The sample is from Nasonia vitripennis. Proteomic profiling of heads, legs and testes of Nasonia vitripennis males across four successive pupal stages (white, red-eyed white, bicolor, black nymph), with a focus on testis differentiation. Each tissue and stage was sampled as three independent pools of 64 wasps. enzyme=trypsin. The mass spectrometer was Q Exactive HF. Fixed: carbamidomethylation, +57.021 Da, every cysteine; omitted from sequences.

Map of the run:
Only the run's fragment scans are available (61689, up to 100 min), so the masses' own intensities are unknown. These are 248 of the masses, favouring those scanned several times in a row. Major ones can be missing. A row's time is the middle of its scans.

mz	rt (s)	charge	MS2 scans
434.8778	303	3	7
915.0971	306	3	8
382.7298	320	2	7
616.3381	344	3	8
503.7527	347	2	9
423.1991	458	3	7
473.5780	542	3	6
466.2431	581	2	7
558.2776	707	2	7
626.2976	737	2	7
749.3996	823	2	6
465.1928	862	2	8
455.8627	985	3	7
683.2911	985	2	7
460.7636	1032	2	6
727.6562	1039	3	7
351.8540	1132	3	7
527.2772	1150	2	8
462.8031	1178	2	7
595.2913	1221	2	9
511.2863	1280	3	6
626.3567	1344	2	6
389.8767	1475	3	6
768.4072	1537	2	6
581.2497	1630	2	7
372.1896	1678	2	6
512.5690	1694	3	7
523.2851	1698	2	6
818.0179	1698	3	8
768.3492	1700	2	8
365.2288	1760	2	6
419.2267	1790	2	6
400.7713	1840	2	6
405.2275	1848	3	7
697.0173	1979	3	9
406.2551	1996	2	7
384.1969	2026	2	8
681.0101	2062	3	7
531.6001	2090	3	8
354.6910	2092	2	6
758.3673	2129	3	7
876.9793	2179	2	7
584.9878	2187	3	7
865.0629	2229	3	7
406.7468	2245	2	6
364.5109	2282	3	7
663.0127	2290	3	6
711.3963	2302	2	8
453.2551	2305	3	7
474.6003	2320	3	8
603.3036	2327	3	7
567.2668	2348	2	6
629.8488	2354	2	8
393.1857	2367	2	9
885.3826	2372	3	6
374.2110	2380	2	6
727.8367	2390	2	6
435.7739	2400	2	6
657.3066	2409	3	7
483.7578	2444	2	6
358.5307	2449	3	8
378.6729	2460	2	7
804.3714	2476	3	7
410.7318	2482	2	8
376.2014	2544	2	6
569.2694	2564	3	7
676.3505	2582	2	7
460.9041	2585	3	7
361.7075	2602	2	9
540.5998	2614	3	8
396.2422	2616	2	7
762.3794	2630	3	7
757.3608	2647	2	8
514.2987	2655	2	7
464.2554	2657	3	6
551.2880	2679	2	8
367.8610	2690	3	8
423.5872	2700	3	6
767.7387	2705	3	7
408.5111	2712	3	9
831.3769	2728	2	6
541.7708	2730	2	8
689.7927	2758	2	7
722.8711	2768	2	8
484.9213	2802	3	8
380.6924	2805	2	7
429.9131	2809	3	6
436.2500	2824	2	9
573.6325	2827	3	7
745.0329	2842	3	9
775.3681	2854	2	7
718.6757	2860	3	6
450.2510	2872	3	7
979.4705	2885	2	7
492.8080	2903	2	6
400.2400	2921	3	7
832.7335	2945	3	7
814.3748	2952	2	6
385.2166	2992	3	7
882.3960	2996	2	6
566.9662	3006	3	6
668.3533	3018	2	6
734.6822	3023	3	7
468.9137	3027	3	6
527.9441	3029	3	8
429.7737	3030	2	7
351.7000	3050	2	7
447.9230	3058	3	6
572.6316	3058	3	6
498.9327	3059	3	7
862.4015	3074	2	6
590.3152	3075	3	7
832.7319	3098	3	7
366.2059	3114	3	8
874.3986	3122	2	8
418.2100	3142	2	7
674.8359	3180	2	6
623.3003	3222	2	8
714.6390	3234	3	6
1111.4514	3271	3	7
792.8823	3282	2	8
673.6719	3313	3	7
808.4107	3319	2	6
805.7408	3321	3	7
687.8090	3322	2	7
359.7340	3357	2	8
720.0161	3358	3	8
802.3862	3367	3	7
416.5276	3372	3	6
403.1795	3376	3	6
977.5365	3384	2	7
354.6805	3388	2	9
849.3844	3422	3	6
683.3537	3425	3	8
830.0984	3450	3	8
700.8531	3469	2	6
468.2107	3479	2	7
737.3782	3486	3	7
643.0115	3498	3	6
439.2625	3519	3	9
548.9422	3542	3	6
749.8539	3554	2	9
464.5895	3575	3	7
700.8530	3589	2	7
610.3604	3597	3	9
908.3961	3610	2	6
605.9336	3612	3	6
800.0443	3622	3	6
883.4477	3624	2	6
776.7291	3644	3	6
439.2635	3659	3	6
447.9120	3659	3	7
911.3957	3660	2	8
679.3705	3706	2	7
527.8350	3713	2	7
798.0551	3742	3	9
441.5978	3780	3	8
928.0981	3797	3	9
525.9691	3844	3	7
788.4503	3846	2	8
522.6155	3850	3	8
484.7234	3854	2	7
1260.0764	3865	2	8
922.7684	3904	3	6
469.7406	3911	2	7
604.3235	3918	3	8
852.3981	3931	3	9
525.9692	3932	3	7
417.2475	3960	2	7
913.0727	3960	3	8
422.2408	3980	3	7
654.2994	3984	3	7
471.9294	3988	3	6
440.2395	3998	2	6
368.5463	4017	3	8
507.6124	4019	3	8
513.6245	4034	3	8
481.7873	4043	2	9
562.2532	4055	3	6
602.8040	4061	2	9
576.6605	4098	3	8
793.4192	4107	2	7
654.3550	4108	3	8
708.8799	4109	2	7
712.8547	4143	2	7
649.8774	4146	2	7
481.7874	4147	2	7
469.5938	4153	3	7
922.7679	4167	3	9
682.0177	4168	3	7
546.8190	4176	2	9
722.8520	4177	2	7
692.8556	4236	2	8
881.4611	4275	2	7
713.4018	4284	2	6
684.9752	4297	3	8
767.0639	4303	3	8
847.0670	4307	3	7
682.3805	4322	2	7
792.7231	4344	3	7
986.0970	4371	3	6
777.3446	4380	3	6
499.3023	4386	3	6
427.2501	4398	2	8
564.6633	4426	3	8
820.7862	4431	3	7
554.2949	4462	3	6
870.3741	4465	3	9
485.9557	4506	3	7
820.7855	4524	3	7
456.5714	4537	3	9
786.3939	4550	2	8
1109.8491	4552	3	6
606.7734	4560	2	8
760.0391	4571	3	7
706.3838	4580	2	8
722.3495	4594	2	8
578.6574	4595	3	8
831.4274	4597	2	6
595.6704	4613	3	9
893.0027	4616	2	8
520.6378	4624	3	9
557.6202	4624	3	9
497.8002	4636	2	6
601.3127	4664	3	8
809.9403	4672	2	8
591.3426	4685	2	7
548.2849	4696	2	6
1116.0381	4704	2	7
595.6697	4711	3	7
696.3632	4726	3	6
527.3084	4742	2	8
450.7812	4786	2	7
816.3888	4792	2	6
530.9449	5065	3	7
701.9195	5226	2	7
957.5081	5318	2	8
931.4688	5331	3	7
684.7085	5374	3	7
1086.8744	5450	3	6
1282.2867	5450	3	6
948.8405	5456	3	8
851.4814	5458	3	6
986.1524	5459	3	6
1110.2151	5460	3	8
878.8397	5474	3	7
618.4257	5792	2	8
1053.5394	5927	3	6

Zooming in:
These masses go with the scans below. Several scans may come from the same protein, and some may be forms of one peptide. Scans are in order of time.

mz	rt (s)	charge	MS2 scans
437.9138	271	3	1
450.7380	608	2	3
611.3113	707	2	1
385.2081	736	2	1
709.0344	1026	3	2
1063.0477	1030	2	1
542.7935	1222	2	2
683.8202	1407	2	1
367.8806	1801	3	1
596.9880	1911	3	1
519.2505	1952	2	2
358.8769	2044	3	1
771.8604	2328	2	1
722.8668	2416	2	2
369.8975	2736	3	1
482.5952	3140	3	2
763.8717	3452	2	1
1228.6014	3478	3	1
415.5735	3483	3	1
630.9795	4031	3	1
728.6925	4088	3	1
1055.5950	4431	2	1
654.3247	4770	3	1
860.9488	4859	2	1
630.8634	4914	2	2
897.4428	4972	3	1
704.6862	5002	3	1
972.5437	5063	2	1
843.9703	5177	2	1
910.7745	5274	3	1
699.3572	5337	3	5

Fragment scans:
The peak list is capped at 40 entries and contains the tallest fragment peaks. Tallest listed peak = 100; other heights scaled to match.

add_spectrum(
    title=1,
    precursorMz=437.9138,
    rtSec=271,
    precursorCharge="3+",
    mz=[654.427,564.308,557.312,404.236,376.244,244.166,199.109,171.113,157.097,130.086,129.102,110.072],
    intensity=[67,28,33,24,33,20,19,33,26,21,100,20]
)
Likeliest peptide: TPSTSSPPGKKPK
Match probability: 0.90
Marked peaks: 129.102 y(1)-H2O+; 130.086 y(1)-NH3+; 171.113 a(2)+; 199.109 b(2)+; 244.166 y(2)+; 376.244 y(7)++; 557.312 y(11)++; 654.427 y(6)+

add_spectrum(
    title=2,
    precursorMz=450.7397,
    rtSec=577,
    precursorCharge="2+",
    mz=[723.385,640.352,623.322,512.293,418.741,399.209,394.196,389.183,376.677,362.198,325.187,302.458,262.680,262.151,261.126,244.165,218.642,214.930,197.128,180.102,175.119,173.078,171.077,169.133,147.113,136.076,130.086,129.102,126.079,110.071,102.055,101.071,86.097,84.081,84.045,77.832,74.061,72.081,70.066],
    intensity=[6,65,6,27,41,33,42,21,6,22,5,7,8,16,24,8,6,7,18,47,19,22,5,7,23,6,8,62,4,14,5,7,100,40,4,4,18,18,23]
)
Likeliest peptide: IM(+15.99)QIHSR
Match probability: 0.99
Marked peaks: 84.045 Imm-Q-NH3; 86.097 Imm-L/I; 101.071 Imm-Q; 110.071 Imm-H; 175.119 y(1)+; 197.128 b(2)-CH4SO+; 261.126 b(2)+; 262.151 y(2)+; 325.187 b(3)-CH4SO+; 362.198 y(6)-CH4SO++; 389.183 b(3)+; 394.196 y(6)++; 399.209 y(3)+; 418.741 parent-CH4SO++; 512.293 y(4)+; 623.322 y(5)-NH3+; 640.352 y(5)+; 723.385 y(6)-CH4SO+

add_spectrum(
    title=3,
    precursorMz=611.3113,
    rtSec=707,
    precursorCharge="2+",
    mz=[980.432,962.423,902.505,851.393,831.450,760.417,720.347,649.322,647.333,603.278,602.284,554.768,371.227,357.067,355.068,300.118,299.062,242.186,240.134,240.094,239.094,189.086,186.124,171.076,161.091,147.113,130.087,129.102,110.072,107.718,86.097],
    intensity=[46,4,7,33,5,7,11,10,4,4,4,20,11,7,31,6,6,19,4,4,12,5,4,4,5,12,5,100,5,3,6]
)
Likeliest peptide: LKEMAANSTEK
Match probability: 0.99
Marked peaks: 86.097 Imm-L/I; 129.102 y(1)-H2O+; 130.087 y(1)-NH3+; 147.113 y(1)+; 161.091 int(ST-CO); 171.076 int(ST-H2O); 189.086 int(ST); 242.186 b(2)+; 371.227 b(3)+; 554.768 y(10)++; 649.322 y(6)+; 720.347 y(7)+; 851.393 y(8)+; 962.423 y(9)-H2O+; 980.432 y(9)+

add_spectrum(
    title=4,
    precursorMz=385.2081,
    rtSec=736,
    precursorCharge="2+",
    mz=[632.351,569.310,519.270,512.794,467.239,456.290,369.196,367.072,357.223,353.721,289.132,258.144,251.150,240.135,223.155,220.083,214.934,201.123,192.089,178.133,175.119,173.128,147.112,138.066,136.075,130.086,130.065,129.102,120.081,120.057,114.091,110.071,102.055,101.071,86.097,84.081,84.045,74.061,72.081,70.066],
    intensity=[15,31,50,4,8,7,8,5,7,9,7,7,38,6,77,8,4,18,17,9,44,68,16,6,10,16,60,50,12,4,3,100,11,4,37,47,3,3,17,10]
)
Likeliest peptide: HIAAAMR
Match probability: 0.90
Marked peaks: 86.097 Imm-L/I; 110.071 Imm-H; 175.119 y(1)+; 223.155 a(2)+; 251.150 b(2)+; 289.132 y(2)-NH3+; 519.270 y(5)+; 632.351 y(6)+

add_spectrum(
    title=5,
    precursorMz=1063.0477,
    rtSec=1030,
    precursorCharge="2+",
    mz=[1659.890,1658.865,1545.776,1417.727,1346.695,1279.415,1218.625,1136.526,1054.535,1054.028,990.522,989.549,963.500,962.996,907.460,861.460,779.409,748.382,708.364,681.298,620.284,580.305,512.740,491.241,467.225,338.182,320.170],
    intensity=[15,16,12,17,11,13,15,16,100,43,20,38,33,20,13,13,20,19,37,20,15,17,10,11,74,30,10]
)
Likeliest peptide: ISHELQAQNDKIKENTEK
Match probability: 0.99
Marked peaks: 320.170 b(3)-H2O+; 338.182 b(3)+; 467.225 b(4)+; 491.241 y(4)+; 580.305 b(5)+; 620.284 y(5)+; 708.364 b(6)+; 748.382 y(6)+; 779.409 b(7)+; 861.460 y(7)+; 907.460 b(8)+; 962.996 y(16)++; 963.500 y(16)++ isotope; 989.549 y(8)+; 1054.028 parent-H2O++; 1054.535 parent-NH3++; 1136.526 b(10)+; 1218.625 y(10)+; 1346.695 y(11)+; 1417.727 y(12)+; 1545.776 y(13)+; 1658.865 y(14)+

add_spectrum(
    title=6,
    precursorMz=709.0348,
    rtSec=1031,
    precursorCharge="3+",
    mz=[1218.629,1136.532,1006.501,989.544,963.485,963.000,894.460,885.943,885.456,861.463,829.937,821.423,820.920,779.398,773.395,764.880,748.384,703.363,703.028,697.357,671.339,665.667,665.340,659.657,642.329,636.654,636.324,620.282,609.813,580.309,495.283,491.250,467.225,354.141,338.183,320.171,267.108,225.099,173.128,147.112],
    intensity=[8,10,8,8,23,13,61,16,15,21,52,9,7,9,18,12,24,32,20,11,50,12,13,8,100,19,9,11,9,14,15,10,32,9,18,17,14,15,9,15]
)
The same neutral mass as scan 5, at another charge and at about the same time. The peaks in common include that scan's b(10)+, y(4)+, y(5)+, y(6)+, y(7)+, y(8)+, y(10)+ and y(16)++.
Likeliest peptide: ISHELQAQNDKIKENTEK
Match probability: 0.99
Marked peaks: 147.112 y(1)+; 173.128 a(2)+; 225.099 int(SH); 267.108 int(HE); 320.171 b(3)-H2O+; 338.183 b(3)+; 354.141 int(SHE); 467.225 b(4)+; 491.250 y(4)+; 495.283 y(8)++; 580.309 b(5)+; 609.813 y(10)++; 620.282 y(5)+; 642.329 y(16)+++; 665.340 y(11)-NH3++; 671.339 y(17)+++; 703.028 parent-H2O+++; 703.363 parent-NH3+++; 748.384 y(6)+; 764.880 y(13)-NH3++; 773.395 y(13)++; 779.398 b(7)+; 820.920 y(14)-H2O++; 821.423 y(14)-NH3++; 829.937 y(14)++; 861.463 y(7)+; 885.456 y(15)-H2O++; 885.943 y(15)-NH3++; 894.460 y(15)++; 963.000 y(16)++; 989.544 y(8)+; 1006.501 y(17)++; 1136.532 b(10)+; 1218.629 y(10)+

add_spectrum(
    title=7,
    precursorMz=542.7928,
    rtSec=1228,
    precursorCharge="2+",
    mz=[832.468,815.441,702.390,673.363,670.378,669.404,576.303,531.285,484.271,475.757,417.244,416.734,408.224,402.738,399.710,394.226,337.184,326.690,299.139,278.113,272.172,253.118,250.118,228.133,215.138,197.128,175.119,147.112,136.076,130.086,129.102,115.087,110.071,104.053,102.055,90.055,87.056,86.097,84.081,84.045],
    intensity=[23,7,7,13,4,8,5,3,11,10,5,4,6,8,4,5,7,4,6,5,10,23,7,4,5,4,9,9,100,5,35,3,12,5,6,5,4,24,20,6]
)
Likeliest peptide: KKANLNYYA
Match probability: 0.90
Marked peaks: 84.081 Imm-K-NH3; 86.097 Imm-L/I; 87.056 Imm-N; 90.055 y(1)+; 136.076 Imm-Y; 228.133 int(NL); 250.118 int(NY-CO); 253.118 y(2)+; 278.113 int(NY); 326.690 b(6)-NH3++; 408.224 b(7)-NH3++; 416.734 b(7)++; 669.404 b(6)+; 815.441 b(7)-NH3+; 832.468 b(7)+

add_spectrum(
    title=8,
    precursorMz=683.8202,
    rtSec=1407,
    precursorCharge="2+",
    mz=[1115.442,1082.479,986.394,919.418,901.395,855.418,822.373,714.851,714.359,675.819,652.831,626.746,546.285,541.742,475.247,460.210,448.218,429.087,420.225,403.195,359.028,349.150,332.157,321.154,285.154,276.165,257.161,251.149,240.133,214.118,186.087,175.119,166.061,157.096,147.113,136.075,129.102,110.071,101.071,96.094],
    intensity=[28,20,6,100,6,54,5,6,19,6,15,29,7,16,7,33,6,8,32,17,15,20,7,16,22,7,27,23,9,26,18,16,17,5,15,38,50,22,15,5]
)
Likeliest peptide: VGGAYPEM(+15.99)AAQEK
Match probability: 0.99
Marked peaks: 101.071 Imm-Q; 129.102 a(2)+; 136.075 Imm-Y; 147.113 y(1)+; 157.096 b(2)+; 186.087 int(GGA); 214.118 b(3)+; 257.161 a(4)+; 285.154 b(4)+; 332.157 int(AYP); 349.150 int(GGAY); 420.225 a(5)+; 448.218 b(5)+; 460.210 y(8)++; 475.247 y(4)+; 541.742 y(9)++; 546.285 y(5)+; 822.373 y(7)+; 855.418 y(8)-CH4SO+; 901.395 y(8)-H2O+; 919.418 y(8)+; 1082.479 y(9)+

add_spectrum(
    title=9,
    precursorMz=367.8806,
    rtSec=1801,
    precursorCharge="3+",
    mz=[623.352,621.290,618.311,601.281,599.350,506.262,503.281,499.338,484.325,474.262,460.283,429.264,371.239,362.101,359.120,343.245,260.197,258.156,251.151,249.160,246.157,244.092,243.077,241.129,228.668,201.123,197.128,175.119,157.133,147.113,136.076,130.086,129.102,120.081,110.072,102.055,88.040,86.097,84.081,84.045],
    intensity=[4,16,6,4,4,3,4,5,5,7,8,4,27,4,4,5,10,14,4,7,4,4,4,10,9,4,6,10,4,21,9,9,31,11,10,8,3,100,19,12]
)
Likeliest peptide: TRLLDNEIK
Match probability: 0.99
Marked peaks: 84.045 Imm-E-H2O; 84.081 Imm-K-NH3; 86.097 Imm-L/I; 88.040 Imm-D; 102.055 Imm-E; 129.102 y(1)-H2O+; 130.086 y(1)-NH3+; 147.113 y(1)+; 241.129 b(2)-NH3+; 244.092 int(NE); 258.156 b(2)+; 260.197 y(2)+; 343.245 a(3)+; 359.120 int(DNE); 371.239 b(3)+; 484.325 b(4)+; 503.281 y(4)+; 599.350 b(5)+; 601.281 y(5)-NH3+; 618.311 y(5)+

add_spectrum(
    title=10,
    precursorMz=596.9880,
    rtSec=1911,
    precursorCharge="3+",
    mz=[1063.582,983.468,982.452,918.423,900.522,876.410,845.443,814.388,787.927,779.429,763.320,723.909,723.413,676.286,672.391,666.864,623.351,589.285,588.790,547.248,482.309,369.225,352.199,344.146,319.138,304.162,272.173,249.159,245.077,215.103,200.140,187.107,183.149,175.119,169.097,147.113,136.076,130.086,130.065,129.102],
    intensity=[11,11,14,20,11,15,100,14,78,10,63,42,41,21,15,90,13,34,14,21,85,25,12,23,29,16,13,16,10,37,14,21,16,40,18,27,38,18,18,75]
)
Likeliest peptide: VDELSSQVREETIKR
Match probability: 0.90
Marked peaks: 175.119 y(1)+; 187.107 a(2)+; 200.140 y(3)-NH3++; 215.103 b(2)+; 344.146 b(3)+; 623.351 y(10)++; 666.864 y(11)++; 723.413 y(12)++; 723.909 y(12)++ isotope; 787.927 y(13)++; 845.443 y(14)++

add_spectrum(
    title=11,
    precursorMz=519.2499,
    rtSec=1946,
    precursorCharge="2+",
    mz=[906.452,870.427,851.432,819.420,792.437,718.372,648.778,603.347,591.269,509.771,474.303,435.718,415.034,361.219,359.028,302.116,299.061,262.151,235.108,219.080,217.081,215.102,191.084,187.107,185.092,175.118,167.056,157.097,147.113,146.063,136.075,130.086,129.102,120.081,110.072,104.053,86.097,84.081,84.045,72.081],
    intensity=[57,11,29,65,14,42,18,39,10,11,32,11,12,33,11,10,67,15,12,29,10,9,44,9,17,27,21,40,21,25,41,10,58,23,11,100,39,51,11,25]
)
Likeliest peptide: MSTDEIVSR
Match probability: 0.99
Marked peaks: 72.081 Imm-V; 84.045 Imm-E-H2O; 86.097 Imm-L/I; 104.053 Imm-M; 175.118 y(1)+; 187.107 int(VS); 191.084 a(2)+; 217.081 int(TD); 219.080 b(2)+; 262.151 y(2)+; 302.116 b(3)-H2O+; 361.219 y(3)+; 474.303 y(4)+; 603.347 y(5)+; 718.372 y(6)+; 819.420 y(7)+; 906.452 y(8)+

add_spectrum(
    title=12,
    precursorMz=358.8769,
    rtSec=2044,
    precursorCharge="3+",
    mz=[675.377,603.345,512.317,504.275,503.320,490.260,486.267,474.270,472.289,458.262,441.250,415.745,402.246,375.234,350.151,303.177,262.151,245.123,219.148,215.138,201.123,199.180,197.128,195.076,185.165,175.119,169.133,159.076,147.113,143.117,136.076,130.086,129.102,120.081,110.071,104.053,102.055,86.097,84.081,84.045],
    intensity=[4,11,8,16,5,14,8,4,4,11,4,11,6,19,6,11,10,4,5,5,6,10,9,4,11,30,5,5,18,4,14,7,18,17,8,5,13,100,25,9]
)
Likeliest peptide: KSEILELSR
Match probability: 0.99
Marked peaks: 84.045 Imm-E-H2O; 84.081 Imm-K-NH3; 86.097 Imm-L/I; 102.055 Imm-E; 175.119 y(1)+; 201.123 int(LS); 245.123 y(2)-NH3+; 262.151 y(2)+; 375.234 y(3)+; 458.262 b(4)+; 486.267 y(4)-H2O+; 504.275 y(4)+

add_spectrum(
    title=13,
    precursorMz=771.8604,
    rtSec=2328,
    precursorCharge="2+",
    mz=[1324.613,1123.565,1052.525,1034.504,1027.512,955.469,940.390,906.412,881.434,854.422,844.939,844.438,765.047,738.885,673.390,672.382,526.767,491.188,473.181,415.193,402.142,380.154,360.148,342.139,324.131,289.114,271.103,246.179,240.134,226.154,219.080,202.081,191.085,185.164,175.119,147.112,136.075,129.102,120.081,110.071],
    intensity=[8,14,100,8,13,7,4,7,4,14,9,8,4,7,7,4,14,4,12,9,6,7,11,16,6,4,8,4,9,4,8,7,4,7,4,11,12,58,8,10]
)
Likeliest peptide: MSGGSAPTGTSSFEVK
Match probability: 0.90
Marked peaks: 120.081 Imm-F; 129.102 y(1)-H2O+; 147.112 y(1)+; 191.085 a(2)+; 202.081 int(SGG); 219.080 b(2)+; 246.179 y(2)+; 289.114 int(SGGS); 402.142 b(5)-H2O+; 473.181 b(6)-H2O+; 491.188 b(6)+; 526.767 y(10)++; 854.422 y(8)+; 955.469 y(9)+; 1034.504 y(10)-H2O+; 1052.525 y(10)+; 1123.565 y(11)+; 1324.613 y(14)+

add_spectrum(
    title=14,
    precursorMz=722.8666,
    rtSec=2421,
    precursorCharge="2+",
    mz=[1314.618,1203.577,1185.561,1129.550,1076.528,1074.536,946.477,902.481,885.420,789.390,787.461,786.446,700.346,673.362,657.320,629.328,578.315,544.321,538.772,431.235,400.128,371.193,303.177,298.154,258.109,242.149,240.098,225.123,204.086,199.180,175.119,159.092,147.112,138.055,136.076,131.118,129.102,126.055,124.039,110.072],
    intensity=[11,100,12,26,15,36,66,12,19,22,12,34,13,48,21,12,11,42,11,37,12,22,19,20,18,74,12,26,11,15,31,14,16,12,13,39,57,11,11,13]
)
Likeliest peptide: LQEQCLELQQR
Match probability: 0.99
Marked peaks: 175.119 y(1)+; 225.123 b(2)-NH3+; 240.098 int(QE-H2O); 242.149 b(2)+; 258.109 int(QE); 303.177 y(2)+; 371.193 b(3)+; 431.235 y(3)+; 544.321 y(4)+; 657.320 y(10)-H2O++; 673.362 y(5)+; 786.446 y(6)+; 946.477 y(7)+; 1074.536 y(8)+; 1185.561 y(9)-H2O+; 1203.577 y(9)+; 1314.618 y(10)-NH3+

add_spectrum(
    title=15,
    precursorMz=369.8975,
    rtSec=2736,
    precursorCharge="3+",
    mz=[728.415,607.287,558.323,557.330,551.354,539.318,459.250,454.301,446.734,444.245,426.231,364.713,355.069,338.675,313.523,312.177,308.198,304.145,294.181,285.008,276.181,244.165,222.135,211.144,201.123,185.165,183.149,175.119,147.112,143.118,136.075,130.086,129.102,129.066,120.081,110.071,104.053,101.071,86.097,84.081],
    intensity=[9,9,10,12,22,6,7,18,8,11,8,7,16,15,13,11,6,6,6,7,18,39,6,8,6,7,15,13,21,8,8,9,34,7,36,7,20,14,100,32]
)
Likeliest peptide: KLDSLPPLPK
Match probability: 0.99
Marked peaks: 84.081 Imm-K-NH3; 86.097 Imm-L/I; 129.102 y(1)-H2O+; 130.086 y(1)-NH3+; 147.112 y(1)+; 183.149 int(LP-CO); 201.123 int(SL); 211.144 int(LP); 244.165 y(2)+; 276.181 y(5)++; 308.198 int(LPP); 426.231 b(4)-H2O+; 444.245 b(4)+; 454.301 y(4)+; 539.318 b(5)-H2O+; 551.354 y(5)+; 557.330 b(5)+

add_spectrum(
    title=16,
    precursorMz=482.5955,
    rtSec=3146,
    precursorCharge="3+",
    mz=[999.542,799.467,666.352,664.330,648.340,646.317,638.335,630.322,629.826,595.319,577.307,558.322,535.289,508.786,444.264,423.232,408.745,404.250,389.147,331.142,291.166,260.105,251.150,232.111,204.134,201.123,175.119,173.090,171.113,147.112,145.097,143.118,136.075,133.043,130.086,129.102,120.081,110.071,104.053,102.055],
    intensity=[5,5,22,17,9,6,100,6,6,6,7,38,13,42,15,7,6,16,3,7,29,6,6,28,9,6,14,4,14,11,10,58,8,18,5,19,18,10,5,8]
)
Likeliest peptide: AVCVEAGMIALRR
Match probability: 0.99
Marked peaks: 102.055 Imm-E; 104.053 Imm-M; 133.043 Imm-C(cam); 143.118 a(2)+; 171.113 b(2)+; 175.119 y(1)+; 232.111 int(VC-CO); 260.105 int(VC); 331.142 b(3)+; 389.147 int(CVE); 408.745 y(7)++; 444.264 y(8)++; 508.786 y(9)++; 558.322 y(10)++; 629.826 y(11)-NH3++; 630.322 y(11)-NH3++ isotope; 638.335 y(11)++; 799.467 y(7)-NH3+; 999.542 y(9)-NH3+
Likely also present: TAIHTAAIEMLSGK, 3+, precursor 481.59. Ions: 147.112 y(1)+; 173.090 b(2)+; 204.134 y(2)+; 291.166 y(3)+; 404.250 y(4)+; 423.232 b(4)+; 535.289 y(5)+; 595.319 b(6)+; 664.330 y(6)+; 666.352 b(7)+

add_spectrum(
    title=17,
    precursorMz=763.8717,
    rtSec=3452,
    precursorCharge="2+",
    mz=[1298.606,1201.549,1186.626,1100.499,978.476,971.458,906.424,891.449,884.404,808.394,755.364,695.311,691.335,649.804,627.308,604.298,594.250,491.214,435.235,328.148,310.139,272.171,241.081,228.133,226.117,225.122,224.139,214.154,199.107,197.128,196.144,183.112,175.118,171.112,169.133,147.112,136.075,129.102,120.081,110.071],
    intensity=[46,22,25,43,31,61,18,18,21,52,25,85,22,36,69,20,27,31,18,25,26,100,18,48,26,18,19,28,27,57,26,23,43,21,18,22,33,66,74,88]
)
Likeliest peptide: LNSSFSSLSLNDSR
Match probability: 0.90
Marked peaks: 120.081 Imm-F; 175.118 y(1)+; 228.133 b(2)+; 491.214 y(4)+; 604.298 y(5)+; 691.335 y(6)+; 755.364 parent-NH3++; 891.449 y(8)+; 906.424 b(9)-NH3+; 978.476 y(9)+
Likely also present: LNPTEYITSTACR, 2+, precursor 763.38. Ions: 695.311 y(6)+; 808.394 y(7)+; 971.458 y(8)+; 1100.499 y(9)+; 1201.549 y(10)+; 1298.606 y(11)+

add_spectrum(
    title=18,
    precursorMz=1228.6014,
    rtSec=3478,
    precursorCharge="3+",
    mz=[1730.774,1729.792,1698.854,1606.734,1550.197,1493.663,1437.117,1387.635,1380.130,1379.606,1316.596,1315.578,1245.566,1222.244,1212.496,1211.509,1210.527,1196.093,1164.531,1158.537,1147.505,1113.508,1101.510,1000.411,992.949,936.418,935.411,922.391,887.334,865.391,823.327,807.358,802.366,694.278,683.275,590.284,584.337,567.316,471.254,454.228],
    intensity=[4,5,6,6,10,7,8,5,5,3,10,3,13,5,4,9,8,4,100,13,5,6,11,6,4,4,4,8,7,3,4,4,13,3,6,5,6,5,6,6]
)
Likeliest peptide: QTQLILIDESGNRTEPASPSSAAASGPTTPDEAGASR picked at isotope +1
Match probability: 0.90
Marked peaks: 454.228 b(4)-NH3+; 471.254 b(4)+; 567.316 b(5)-NH3+; 584.337 b(5)+; 590.284 y(6)+; 802.366 y(8)+; 865.391 y(19)++; 935.411 y(21)-H2O++; 992.949 y(22)++; 1101.510 y(11)+; 1158.537 y(12)+; 1222.244 parent-H2O+++; 1245.566 y(13)+; 1316.596 y(14)+; 1379.606 y(29)++; 1387.635 y(15)+; 1437.117 y(30)++; 1493.663 y(31)++; 1550.197 y(32)++; 1606.734 y(33)++; 1698.854 b(15)+; 1729.792 y(19)+

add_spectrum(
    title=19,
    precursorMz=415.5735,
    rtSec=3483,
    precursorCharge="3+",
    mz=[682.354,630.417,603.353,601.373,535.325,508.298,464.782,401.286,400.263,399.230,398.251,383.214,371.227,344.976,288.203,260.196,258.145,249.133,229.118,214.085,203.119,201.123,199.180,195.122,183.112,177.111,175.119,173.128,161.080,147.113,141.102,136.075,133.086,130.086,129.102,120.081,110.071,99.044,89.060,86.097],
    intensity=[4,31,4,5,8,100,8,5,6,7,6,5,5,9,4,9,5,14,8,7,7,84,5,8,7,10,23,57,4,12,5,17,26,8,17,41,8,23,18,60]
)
Likeliest peptide: DLSERIEILR picked at isotope +1
Match probability: 0.99
Marked peaks: 86.097 Imm-L/I; 175.119 y(1)+; 201.123 a(2)+; 229.118 b(2)+; 288.203 y(2)+; 400.263 y(6)++; 401.286 y(3)+; 464.782 y(7)++; 508.298 y(8)++

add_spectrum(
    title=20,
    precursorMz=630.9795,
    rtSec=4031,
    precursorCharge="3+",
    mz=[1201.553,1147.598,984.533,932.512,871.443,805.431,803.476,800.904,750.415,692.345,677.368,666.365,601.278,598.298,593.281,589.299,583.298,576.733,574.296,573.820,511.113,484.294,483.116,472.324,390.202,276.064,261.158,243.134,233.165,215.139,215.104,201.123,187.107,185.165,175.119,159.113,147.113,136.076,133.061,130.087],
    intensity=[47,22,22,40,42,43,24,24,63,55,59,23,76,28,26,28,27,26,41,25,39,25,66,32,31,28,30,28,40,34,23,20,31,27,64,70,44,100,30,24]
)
Likeliest peptide: DCQGVIAYIGHPSFAAGK
Match probability: 0.90
Marked peaks: 130.087 y(1)-NH3+; 136.076 Imm-Y; 147.113 y(1)+; 187.107 y(2)-NH3+; 276.064 b(2)+; 574.296 y(11)++; 666.365 y(13)++; 677.368 y(7)+; 871.443 y(9)+; 984.533 y(10)+; 1147.598 y(11)+

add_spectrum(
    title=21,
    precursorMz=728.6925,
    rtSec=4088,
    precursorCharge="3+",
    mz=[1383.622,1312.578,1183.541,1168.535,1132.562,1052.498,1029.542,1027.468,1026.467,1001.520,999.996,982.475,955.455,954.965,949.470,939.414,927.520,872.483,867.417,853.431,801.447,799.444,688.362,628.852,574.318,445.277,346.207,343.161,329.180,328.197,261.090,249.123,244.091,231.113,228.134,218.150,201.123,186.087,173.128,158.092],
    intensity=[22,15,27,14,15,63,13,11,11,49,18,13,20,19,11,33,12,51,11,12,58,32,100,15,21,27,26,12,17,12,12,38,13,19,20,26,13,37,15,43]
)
Likeliest peptide: NATAVTHEDLMEAINEVQAK
Match probability: 0.99
Marked peaks: 158.092 a(2)+; 186.087 b(2)+; 201.123 y(2)-NH3+; 218.150 y(2)+; 228.134 int(IN); 244.091 int(NE); 261.090 int(ME); 328.197 y(3)-H2O+; 329.180 y(3)-NH3+; 343.161 int(NEV); 346.207 y(3)+; 445.277 y(4)+; 574.318 y(5)+; 688.362 y(6)+; 801.447 y(7)+; 872.483 y(8)+; 939.414 b(9)+; 949.470 y(17)++; 999.996 y(18)++; 1001.520 y(9)+; 1052.498 b(10)+; 1132.562 y(10)+; 1183.541 b(11)+; 1312.578 b(12)+; 1383.622 b(13)+

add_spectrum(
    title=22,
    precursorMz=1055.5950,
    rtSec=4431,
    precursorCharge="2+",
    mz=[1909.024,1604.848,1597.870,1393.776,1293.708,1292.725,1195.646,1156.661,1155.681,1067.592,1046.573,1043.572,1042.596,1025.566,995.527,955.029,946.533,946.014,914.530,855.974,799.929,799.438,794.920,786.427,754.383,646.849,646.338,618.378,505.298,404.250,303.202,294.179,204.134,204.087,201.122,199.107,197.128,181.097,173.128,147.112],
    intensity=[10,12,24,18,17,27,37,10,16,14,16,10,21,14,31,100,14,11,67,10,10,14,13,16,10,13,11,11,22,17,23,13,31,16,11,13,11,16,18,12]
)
Likeliest peptide: no confident match
Several fragments fit a peptide of similar m/z: SIPTLGFTHLQPAQLTTVGK, 2+, precursor 1055.09. Ions: 147.112 y(1)+; 201.122 b(2)+; 204.134 y(2)+; 303.202 y(3)+; 404.250 y(4)+; 505.298 y(5)+; 618.378 y(6)+; 914.530 y(9)+; 1042.596 y(10)+; 1067.592 b(10)+; 1195.646 b(11)+; 1292.725 y(12)+; 1393.776 y(13)+; 1597.870 y(15)+

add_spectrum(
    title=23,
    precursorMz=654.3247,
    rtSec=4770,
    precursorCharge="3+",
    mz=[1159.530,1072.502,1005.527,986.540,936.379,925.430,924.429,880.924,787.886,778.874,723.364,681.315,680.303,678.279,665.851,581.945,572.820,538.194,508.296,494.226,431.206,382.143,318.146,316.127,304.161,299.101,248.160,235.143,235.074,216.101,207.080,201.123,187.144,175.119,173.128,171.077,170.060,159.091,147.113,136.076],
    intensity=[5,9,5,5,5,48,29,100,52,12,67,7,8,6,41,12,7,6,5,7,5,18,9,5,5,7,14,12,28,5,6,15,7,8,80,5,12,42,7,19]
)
Likeliest peptide: SIWEDGEETLREEVLR
Match probability: 0.90
Marked peaks: 159.091 Imm-W; 173.128 a(2)+; 175.119 y(1)+; 201.123 b(2)+; 316.127 int(WE); 508.296 y(8)++; 572.820 y(9)++; 665.851 y(11)++; 723.364 y(12)++; 778.874 y(13)-H2O++; 787.886 y(13)++; 880.924 y(14)++
Likely also present: M(+15.99)SFPFWMDTK, 2+, precursor 653.29. Ions: 147.113 y(1)+; 235.074 b(2)+; 248.160 y(2)+; 382.143 b(3)+; 494.226 y(4)+; 680.303 y(5)+; 924.429 y(7)+

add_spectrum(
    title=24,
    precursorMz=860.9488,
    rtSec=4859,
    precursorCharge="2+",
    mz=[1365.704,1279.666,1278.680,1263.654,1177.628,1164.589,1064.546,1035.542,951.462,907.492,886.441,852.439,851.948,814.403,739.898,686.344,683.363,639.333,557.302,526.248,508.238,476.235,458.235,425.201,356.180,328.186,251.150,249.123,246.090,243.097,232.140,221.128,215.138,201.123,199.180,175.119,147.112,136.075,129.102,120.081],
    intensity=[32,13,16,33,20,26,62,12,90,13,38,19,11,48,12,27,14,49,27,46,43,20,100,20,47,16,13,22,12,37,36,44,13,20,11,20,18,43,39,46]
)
Likeliest peptide: (+42.01)-AELSTLLHQEVPEGR
Match probability: 0.99
Marked peaks: 175.119 y(1)+; 201.123 int(LS); 215.138 int(TL); 232.140 y(2)+; 243.097 b(2)+; 251.150 int(LH); 328.186 a(3)+; 356.180 b(3)+; 425.201 b(4)-H2O+; 458.235 y(4)+; 476.235 y(8)++; 526.248 b(5)-H2O+; 557.302 y(5)+; 639.333 b(6)-H2O+; 683.363 y(12)++; 686.344 y(6)+; 739.898 y(13)++; 814.403 y(7)+; 851.948 parent-H2O++; 852.439 parent-NH3++; 907.492 b(8)+; 951.462 y(8)+; 1035.542 b(9)+; 1064.546 y(9)+; 1164.589 b(10)+; 1177.628 y(10)+; 1263.654 b(11)+; 1278.680 y(11)+; 1365.704 y(12)+

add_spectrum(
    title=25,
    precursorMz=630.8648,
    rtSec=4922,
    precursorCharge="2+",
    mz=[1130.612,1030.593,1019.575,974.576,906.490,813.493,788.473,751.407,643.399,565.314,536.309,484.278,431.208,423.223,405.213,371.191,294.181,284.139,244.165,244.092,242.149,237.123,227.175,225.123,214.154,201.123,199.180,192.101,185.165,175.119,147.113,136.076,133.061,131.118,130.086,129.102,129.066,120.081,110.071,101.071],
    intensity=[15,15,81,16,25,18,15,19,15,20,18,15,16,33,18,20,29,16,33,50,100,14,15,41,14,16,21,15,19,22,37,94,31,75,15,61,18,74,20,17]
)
Likeliest peptide: LQLEQLIEFK
Match probability: 0.99
Marked peaks: 101.071 Imm-Q; 120.081 Imm-F; 129.102 y(1)-H2O+; 130.086 y(1)-NH3+; 147.113 y(1)+; 199.180 int(LI-CO); 214.154 a(2)+; 225.123 b(2)-NH3+; 227.175 int(LI); 242.149 b(2)+; 294.181 y(2)+; 371.191 int(QLE); 405.213 y(3)-H2O+; 423.223 y(3)+; 484.278 b(4)+; 536.309 y(4)+; 565.314 y(9)-H2O++; 906.490 y(7)+; 1019.575 y(8)+; 1130.612 y(9)-NH3+

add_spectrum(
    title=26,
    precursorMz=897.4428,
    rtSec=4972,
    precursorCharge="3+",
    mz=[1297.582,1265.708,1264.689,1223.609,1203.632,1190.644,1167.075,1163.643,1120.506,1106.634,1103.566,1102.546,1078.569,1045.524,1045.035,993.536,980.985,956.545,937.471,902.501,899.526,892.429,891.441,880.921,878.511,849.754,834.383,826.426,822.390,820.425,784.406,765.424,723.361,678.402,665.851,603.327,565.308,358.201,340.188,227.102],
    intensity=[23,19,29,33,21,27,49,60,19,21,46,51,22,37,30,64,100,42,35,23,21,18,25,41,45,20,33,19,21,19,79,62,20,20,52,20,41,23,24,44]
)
Against scan 23, the neutral mass is about 729.35 Da heavier. Recurring here: that scan's y(11)++, y(12)++ and y(14)++.
Likeliest peptide: (+42.01)-TTLEDKSIWEDGEETLREEVLR
Match probability: 0.90
Marked peaks: 227.102 b(2)-H2O+; 340.188 b(3)-H2O+; 358.201 b(3)+; 665.851 y(11)++; 723.361 y(12)++; 849.754 y(21)+++; 880.921 y(14)++; 891.441 parent-H2O+++; 937.471 y(15)++; 980.985 y(16)++; 1045.035 y(17)++; 1102.546 y(18)++; 1167.075 y(19)++; 1223.609 y(20)++

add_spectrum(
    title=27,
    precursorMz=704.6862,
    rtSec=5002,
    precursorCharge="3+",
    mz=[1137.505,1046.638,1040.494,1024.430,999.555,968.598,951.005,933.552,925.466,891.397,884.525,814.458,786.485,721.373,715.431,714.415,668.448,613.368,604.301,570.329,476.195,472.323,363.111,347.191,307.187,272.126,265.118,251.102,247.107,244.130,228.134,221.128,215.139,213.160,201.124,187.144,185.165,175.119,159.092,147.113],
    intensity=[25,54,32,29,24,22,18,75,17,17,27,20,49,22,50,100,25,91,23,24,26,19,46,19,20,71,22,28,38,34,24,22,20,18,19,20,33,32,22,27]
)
Likeliest peptide: TM(+15.99)LELLNQLDGFSSTADIK
Match probability: 0.90
Marked peaks: 147.113 y(1)+; 604.301 b(5)+; 721.373 y(7)+; 925.466 y(9)+; 1040.494 y(10)+

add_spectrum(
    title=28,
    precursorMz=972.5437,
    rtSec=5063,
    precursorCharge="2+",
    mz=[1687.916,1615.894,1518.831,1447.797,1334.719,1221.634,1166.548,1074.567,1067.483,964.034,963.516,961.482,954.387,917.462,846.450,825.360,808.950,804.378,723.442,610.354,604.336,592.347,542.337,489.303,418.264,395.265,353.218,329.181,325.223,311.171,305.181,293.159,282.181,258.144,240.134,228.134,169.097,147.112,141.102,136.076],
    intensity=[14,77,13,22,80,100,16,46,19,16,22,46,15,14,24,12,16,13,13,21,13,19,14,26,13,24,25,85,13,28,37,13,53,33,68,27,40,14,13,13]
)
Likeliest peptide: EKAPAIIFIDELDAIGTK
Match probability: 0.90
Marked peaks: 141.102 int(AP-CO); 147.112 y(1)+; 169.097 int(AP); 240.134 b(2)-H2O+; 258.144 b(2)+; 282.181 int(PAI); 305.181 y(3)+; 311.171 b(3)-H2O+; 329.181 b(3)+; 353.218 int(APAI); 395.265 int(PAII); 418.264 y(4)+; 489.303 y(5)+; 592.347 b(6)-H2O+; 610.354 b(6)+; 723.442 b(7)+; 846.450 y(8)+; 961.482 y(9)+; 1074.567 y(10)+; 1221.634 y(11)+; 1334.719 y(12)+; 1447.797 y(13)+; 1518.831 y(14)+; 1615.894 y(15)+

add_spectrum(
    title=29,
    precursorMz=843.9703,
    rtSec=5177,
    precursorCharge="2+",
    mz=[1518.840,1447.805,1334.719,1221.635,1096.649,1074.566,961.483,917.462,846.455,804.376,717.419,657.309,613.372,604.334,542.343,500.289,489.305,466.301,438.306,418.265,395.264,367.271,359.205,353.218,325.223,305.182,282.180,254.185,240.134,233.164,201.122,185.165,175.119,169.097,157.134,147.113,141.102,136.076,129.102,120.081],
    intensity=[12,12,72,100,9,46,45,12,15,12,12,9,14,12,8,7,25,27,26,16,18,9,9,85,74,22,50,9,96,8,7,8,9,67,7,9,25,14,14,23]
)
Against scan 28, this peptide measures about 257.15 Da lighter. The peaks in common include scan 28's y(5)+, y(8)+, y(9)+, y(10)+, y(11)+, y(12)+, y(13)+ and y(14)+. Moved by the same mass: that scan's b(7)+ to 466.301 (b(5)+ here).
Likeliest peptide: APAIIFIDELDAIGTK
Match probability: 0.99
Marked peaks: 120.081 Imm-F; 129.102 y(1)-H2O+; 141.102 a(2)+; 147.113 y(1)+; 169.097 b(2)+; 240.134 b(3)+; 282.180 int(PAI); 305.182 y(3)+; 325.223 a(4)+; 353.218 b(4)+; 395.264 int(PAII); 418.265 y(4)+; 438.306 a(5)+; 466.301 b(5)+; 489.305 y(5)+; 604.334 y(6)+; 613.372 b(6)+; 717.419 y(7)+; 846.455 y(8)+; 961.483 y(9)+; 1074.566 y(10)+; 1221.635 y(11)+; 1334.719 y(12)+; 1447.805 y(13)+; 1518.840 y(14)+

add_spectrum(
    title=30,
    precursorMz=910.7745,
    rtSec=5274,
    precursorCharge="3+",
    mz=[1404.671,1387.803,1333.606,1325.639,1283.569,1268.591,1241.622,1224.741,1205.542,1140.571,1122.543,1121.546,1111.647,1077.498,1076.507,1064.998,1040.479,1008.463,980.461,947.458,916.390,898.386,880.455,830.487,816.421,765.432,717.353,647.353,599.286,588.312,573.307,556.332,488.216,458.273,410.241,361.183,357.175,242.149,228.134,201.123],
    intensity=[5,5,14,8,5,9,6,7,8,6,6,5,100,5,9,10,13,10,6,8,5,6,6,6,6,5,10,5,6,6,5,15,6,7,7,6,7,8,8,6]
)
Likeliest peptide: QIADLQEQVDAALGAEEMVENLGER picked at isotope +2
Match probability: 0.90
Marked peaks: 242.149 b(2)+; 357.175 int(DLQ); 361.183 y(3)+; 588.312 y(5)+; 717.353 y(6)+; 816.421 y(7)+; 947.458 y(8)+; 1076.507 y(9)+; 1122.543 b(10)-H2O+; 1205.542 y(10)+; 1333.606 y(12)+

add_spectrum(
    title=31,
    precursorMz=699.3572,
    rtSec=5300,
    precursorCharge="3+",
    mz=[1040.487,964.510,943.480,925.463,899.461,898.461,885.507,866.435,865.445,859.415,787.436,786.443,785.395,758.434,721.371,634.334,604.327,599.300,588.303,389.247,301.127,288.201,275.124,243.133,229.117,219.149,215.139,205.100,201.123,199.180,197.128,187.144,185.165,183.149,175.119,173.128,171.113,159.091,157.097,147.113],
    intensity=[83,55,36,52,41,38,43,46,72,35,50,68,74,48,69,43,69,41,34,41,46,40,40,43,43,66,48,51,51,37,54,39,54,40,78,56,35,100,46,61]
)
Compared with scan 27, the neutral mass is about 15.99 Da lighter. Recurring here: that scan's y(1)+, y(7)+, y(9)+ and y(10)+. Moved by the same mass: that scan's b(5)+ to 588.303.
Likeliest peptide: TMLELLNQLDGFSSTADIK
Match probability: 0.90
Marked peaks: 147.113 y(1)+; 205.100 a(2)+; 588.303 b(5)+; 634.334 y(6)+; 721.371 y(7)+; 925.463 y(9)+; 943.480 b(8)+; 1040.487 y(10)+

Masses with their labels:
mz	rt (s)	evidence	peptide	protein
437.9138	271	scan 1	TPSTSSPPGKKPK	Dynactin subunit 1 (A0A7M7QIN3)
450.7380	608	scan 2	IM(+15.99)QIHSR	AAA+ ATPase domain-containing protein (A0A7M7GEU2)
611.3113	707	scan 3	LKEMAANSTEK	Dynactin subunit 1 (A0A7M7QIN3)
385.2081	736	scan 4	HIAAAMR	Dynactin subunit 1 (A0A7M7QIN3)
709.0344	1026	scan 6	ISHELQAQNDKIKENTEK	AAA+ ATPase domain-containing protein (A0A7M7GEU2)
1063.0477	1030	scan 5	ISHELQAQNDKIKENTEK	AAA+ ATPase domain-containing protein (A0A7M7GEU2)
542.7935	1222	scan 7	KKANLNYYA	AAA+ ATPase domain-containing protein (A0A7M7GEU2)
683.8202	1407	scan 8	VGGAYPEM(+15.99)AAQEK	Dynactin subunit 1 (A0A7M7QIN3)
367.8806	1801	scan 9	TRLLDNEIK	AAA+ ATPase domain-containing protein (A0A7M7GEU2)
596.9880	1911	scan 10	VDELSSQVREETIKR	Dynactin subunit 1 (A0A7M7QIN3)
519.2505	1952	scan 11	MSTDEIVSR	AAA+ ATPase domain-containing protein (A0A7M7GEU2)
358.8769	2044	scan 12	KSEILELSR	Dynactin subunit 1 (A0A7M7QIN3)
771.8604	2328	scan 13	MSGGSAPTGTSSFEVK	Dynactin subunit 1 (A0A7M7QIN3)
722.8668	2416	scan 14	LQEQCLELQQR	Dynactin subunit 1 (A0A7M7QIN3)
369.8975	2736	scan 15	KLDSLPPLPK	Dynactin subunit 1 (A0A7M7QIN3)
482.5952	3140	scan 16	AVCVEAGMIALRR	AAA+ ATPase domain-containing protein (A0A7M7GEU2)
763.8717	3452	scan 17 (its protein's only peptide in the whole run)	LNSSFSSLSLNDSR	Protein maelstrom homolog (A0A7M7Q027) (rests on one peptide)
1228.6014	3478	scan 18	QTQLILIDESGNRTEPASPSSAAASGPTTPDEAGASR picked at isotope +1	Dynactin subunit 1 (A0A7M7QIN3)
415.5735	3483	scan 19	DLSERIEILR picked at isotope +1	Dynactin subunit 1 (A0A7M7QIN3)
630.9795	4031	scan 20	DCQGVIAYIGHPSFAAGK	Dynactin subunit 1 (A0A7M7QIN3)
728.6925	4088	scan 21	NATAVTHEDLMEAINEVQAK	AAA+ ATPase domain-containing protein (A0A7M7GEU2)
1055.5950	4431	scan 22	unknown	-
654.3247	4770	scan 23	SIWEDGEETLREEVLR	AAA+ ATPase domain-containing protein (A0A7M7GEU2)
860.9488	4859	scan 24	(+42.01)-AELSTLLHQEVPEGR	Abl interactor 2 (A0A7M7R254)
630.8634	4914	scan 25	LQLEQLIEFK	Dynactin subunit 1 (A0A7M7QIN3)
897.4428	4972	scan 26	(+42.01)-TTLEDKSIWEDGEETLREEVLR	AAA+ ATPase domain-containing protein (A0A7M7GEU2)
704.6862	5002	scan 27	TM(+15.99)LELLNQLDGFSSTADIK	AAA+ ATPase domain-containing protein (A0A7M7GEU2)
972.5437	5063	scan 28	EKAPAIIFIDELDAIGTK	AAA+ ATPase domain-containing protein (A0A7M7GEU2)
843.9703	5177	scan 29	APAIIFIDELDAIGTK	AAA+ ATPase domain-containing protein (A0A7M7GEU2)
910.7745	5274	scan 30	QIADLQEQVDAALGAEEMVENLGER picked at isotope +2	Dynactin subunit 1 (A0A7M7QIN3)
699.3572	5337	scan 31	TMLELLNQLDGFSSTADIK	AAA+ ATPase domain-containing protein (A0A7M7GEU2)

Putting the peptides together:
- Scans 1, 3, 4, 8, 10, 12, 13, 14, 15, 18, 19, 20, 25 and 30: 14 peptides of Dynactin subunit 1 (A0A7M7QIN3). These scans cover residues 15-32, 67-103, 202-214, 269-278, 296-305, 393-408, 446-454, 469-493, 574-584, 738-750, 922-932, 1170-1179, 1253-1267 and 1284-1290 of its 1329 residues.
- Scans 2, 5, 6, 7, 9, 11, 16, 21, 23, 26, 27, 28, 29 and 31: 12 peptides of AAA+ ATPase domain-containing protein (100115023, A0A7M7GEU2). These scans cover residues 2-41, 50-67, 266-283, 298-316, 354-360 and 387-428 of its 428 residues.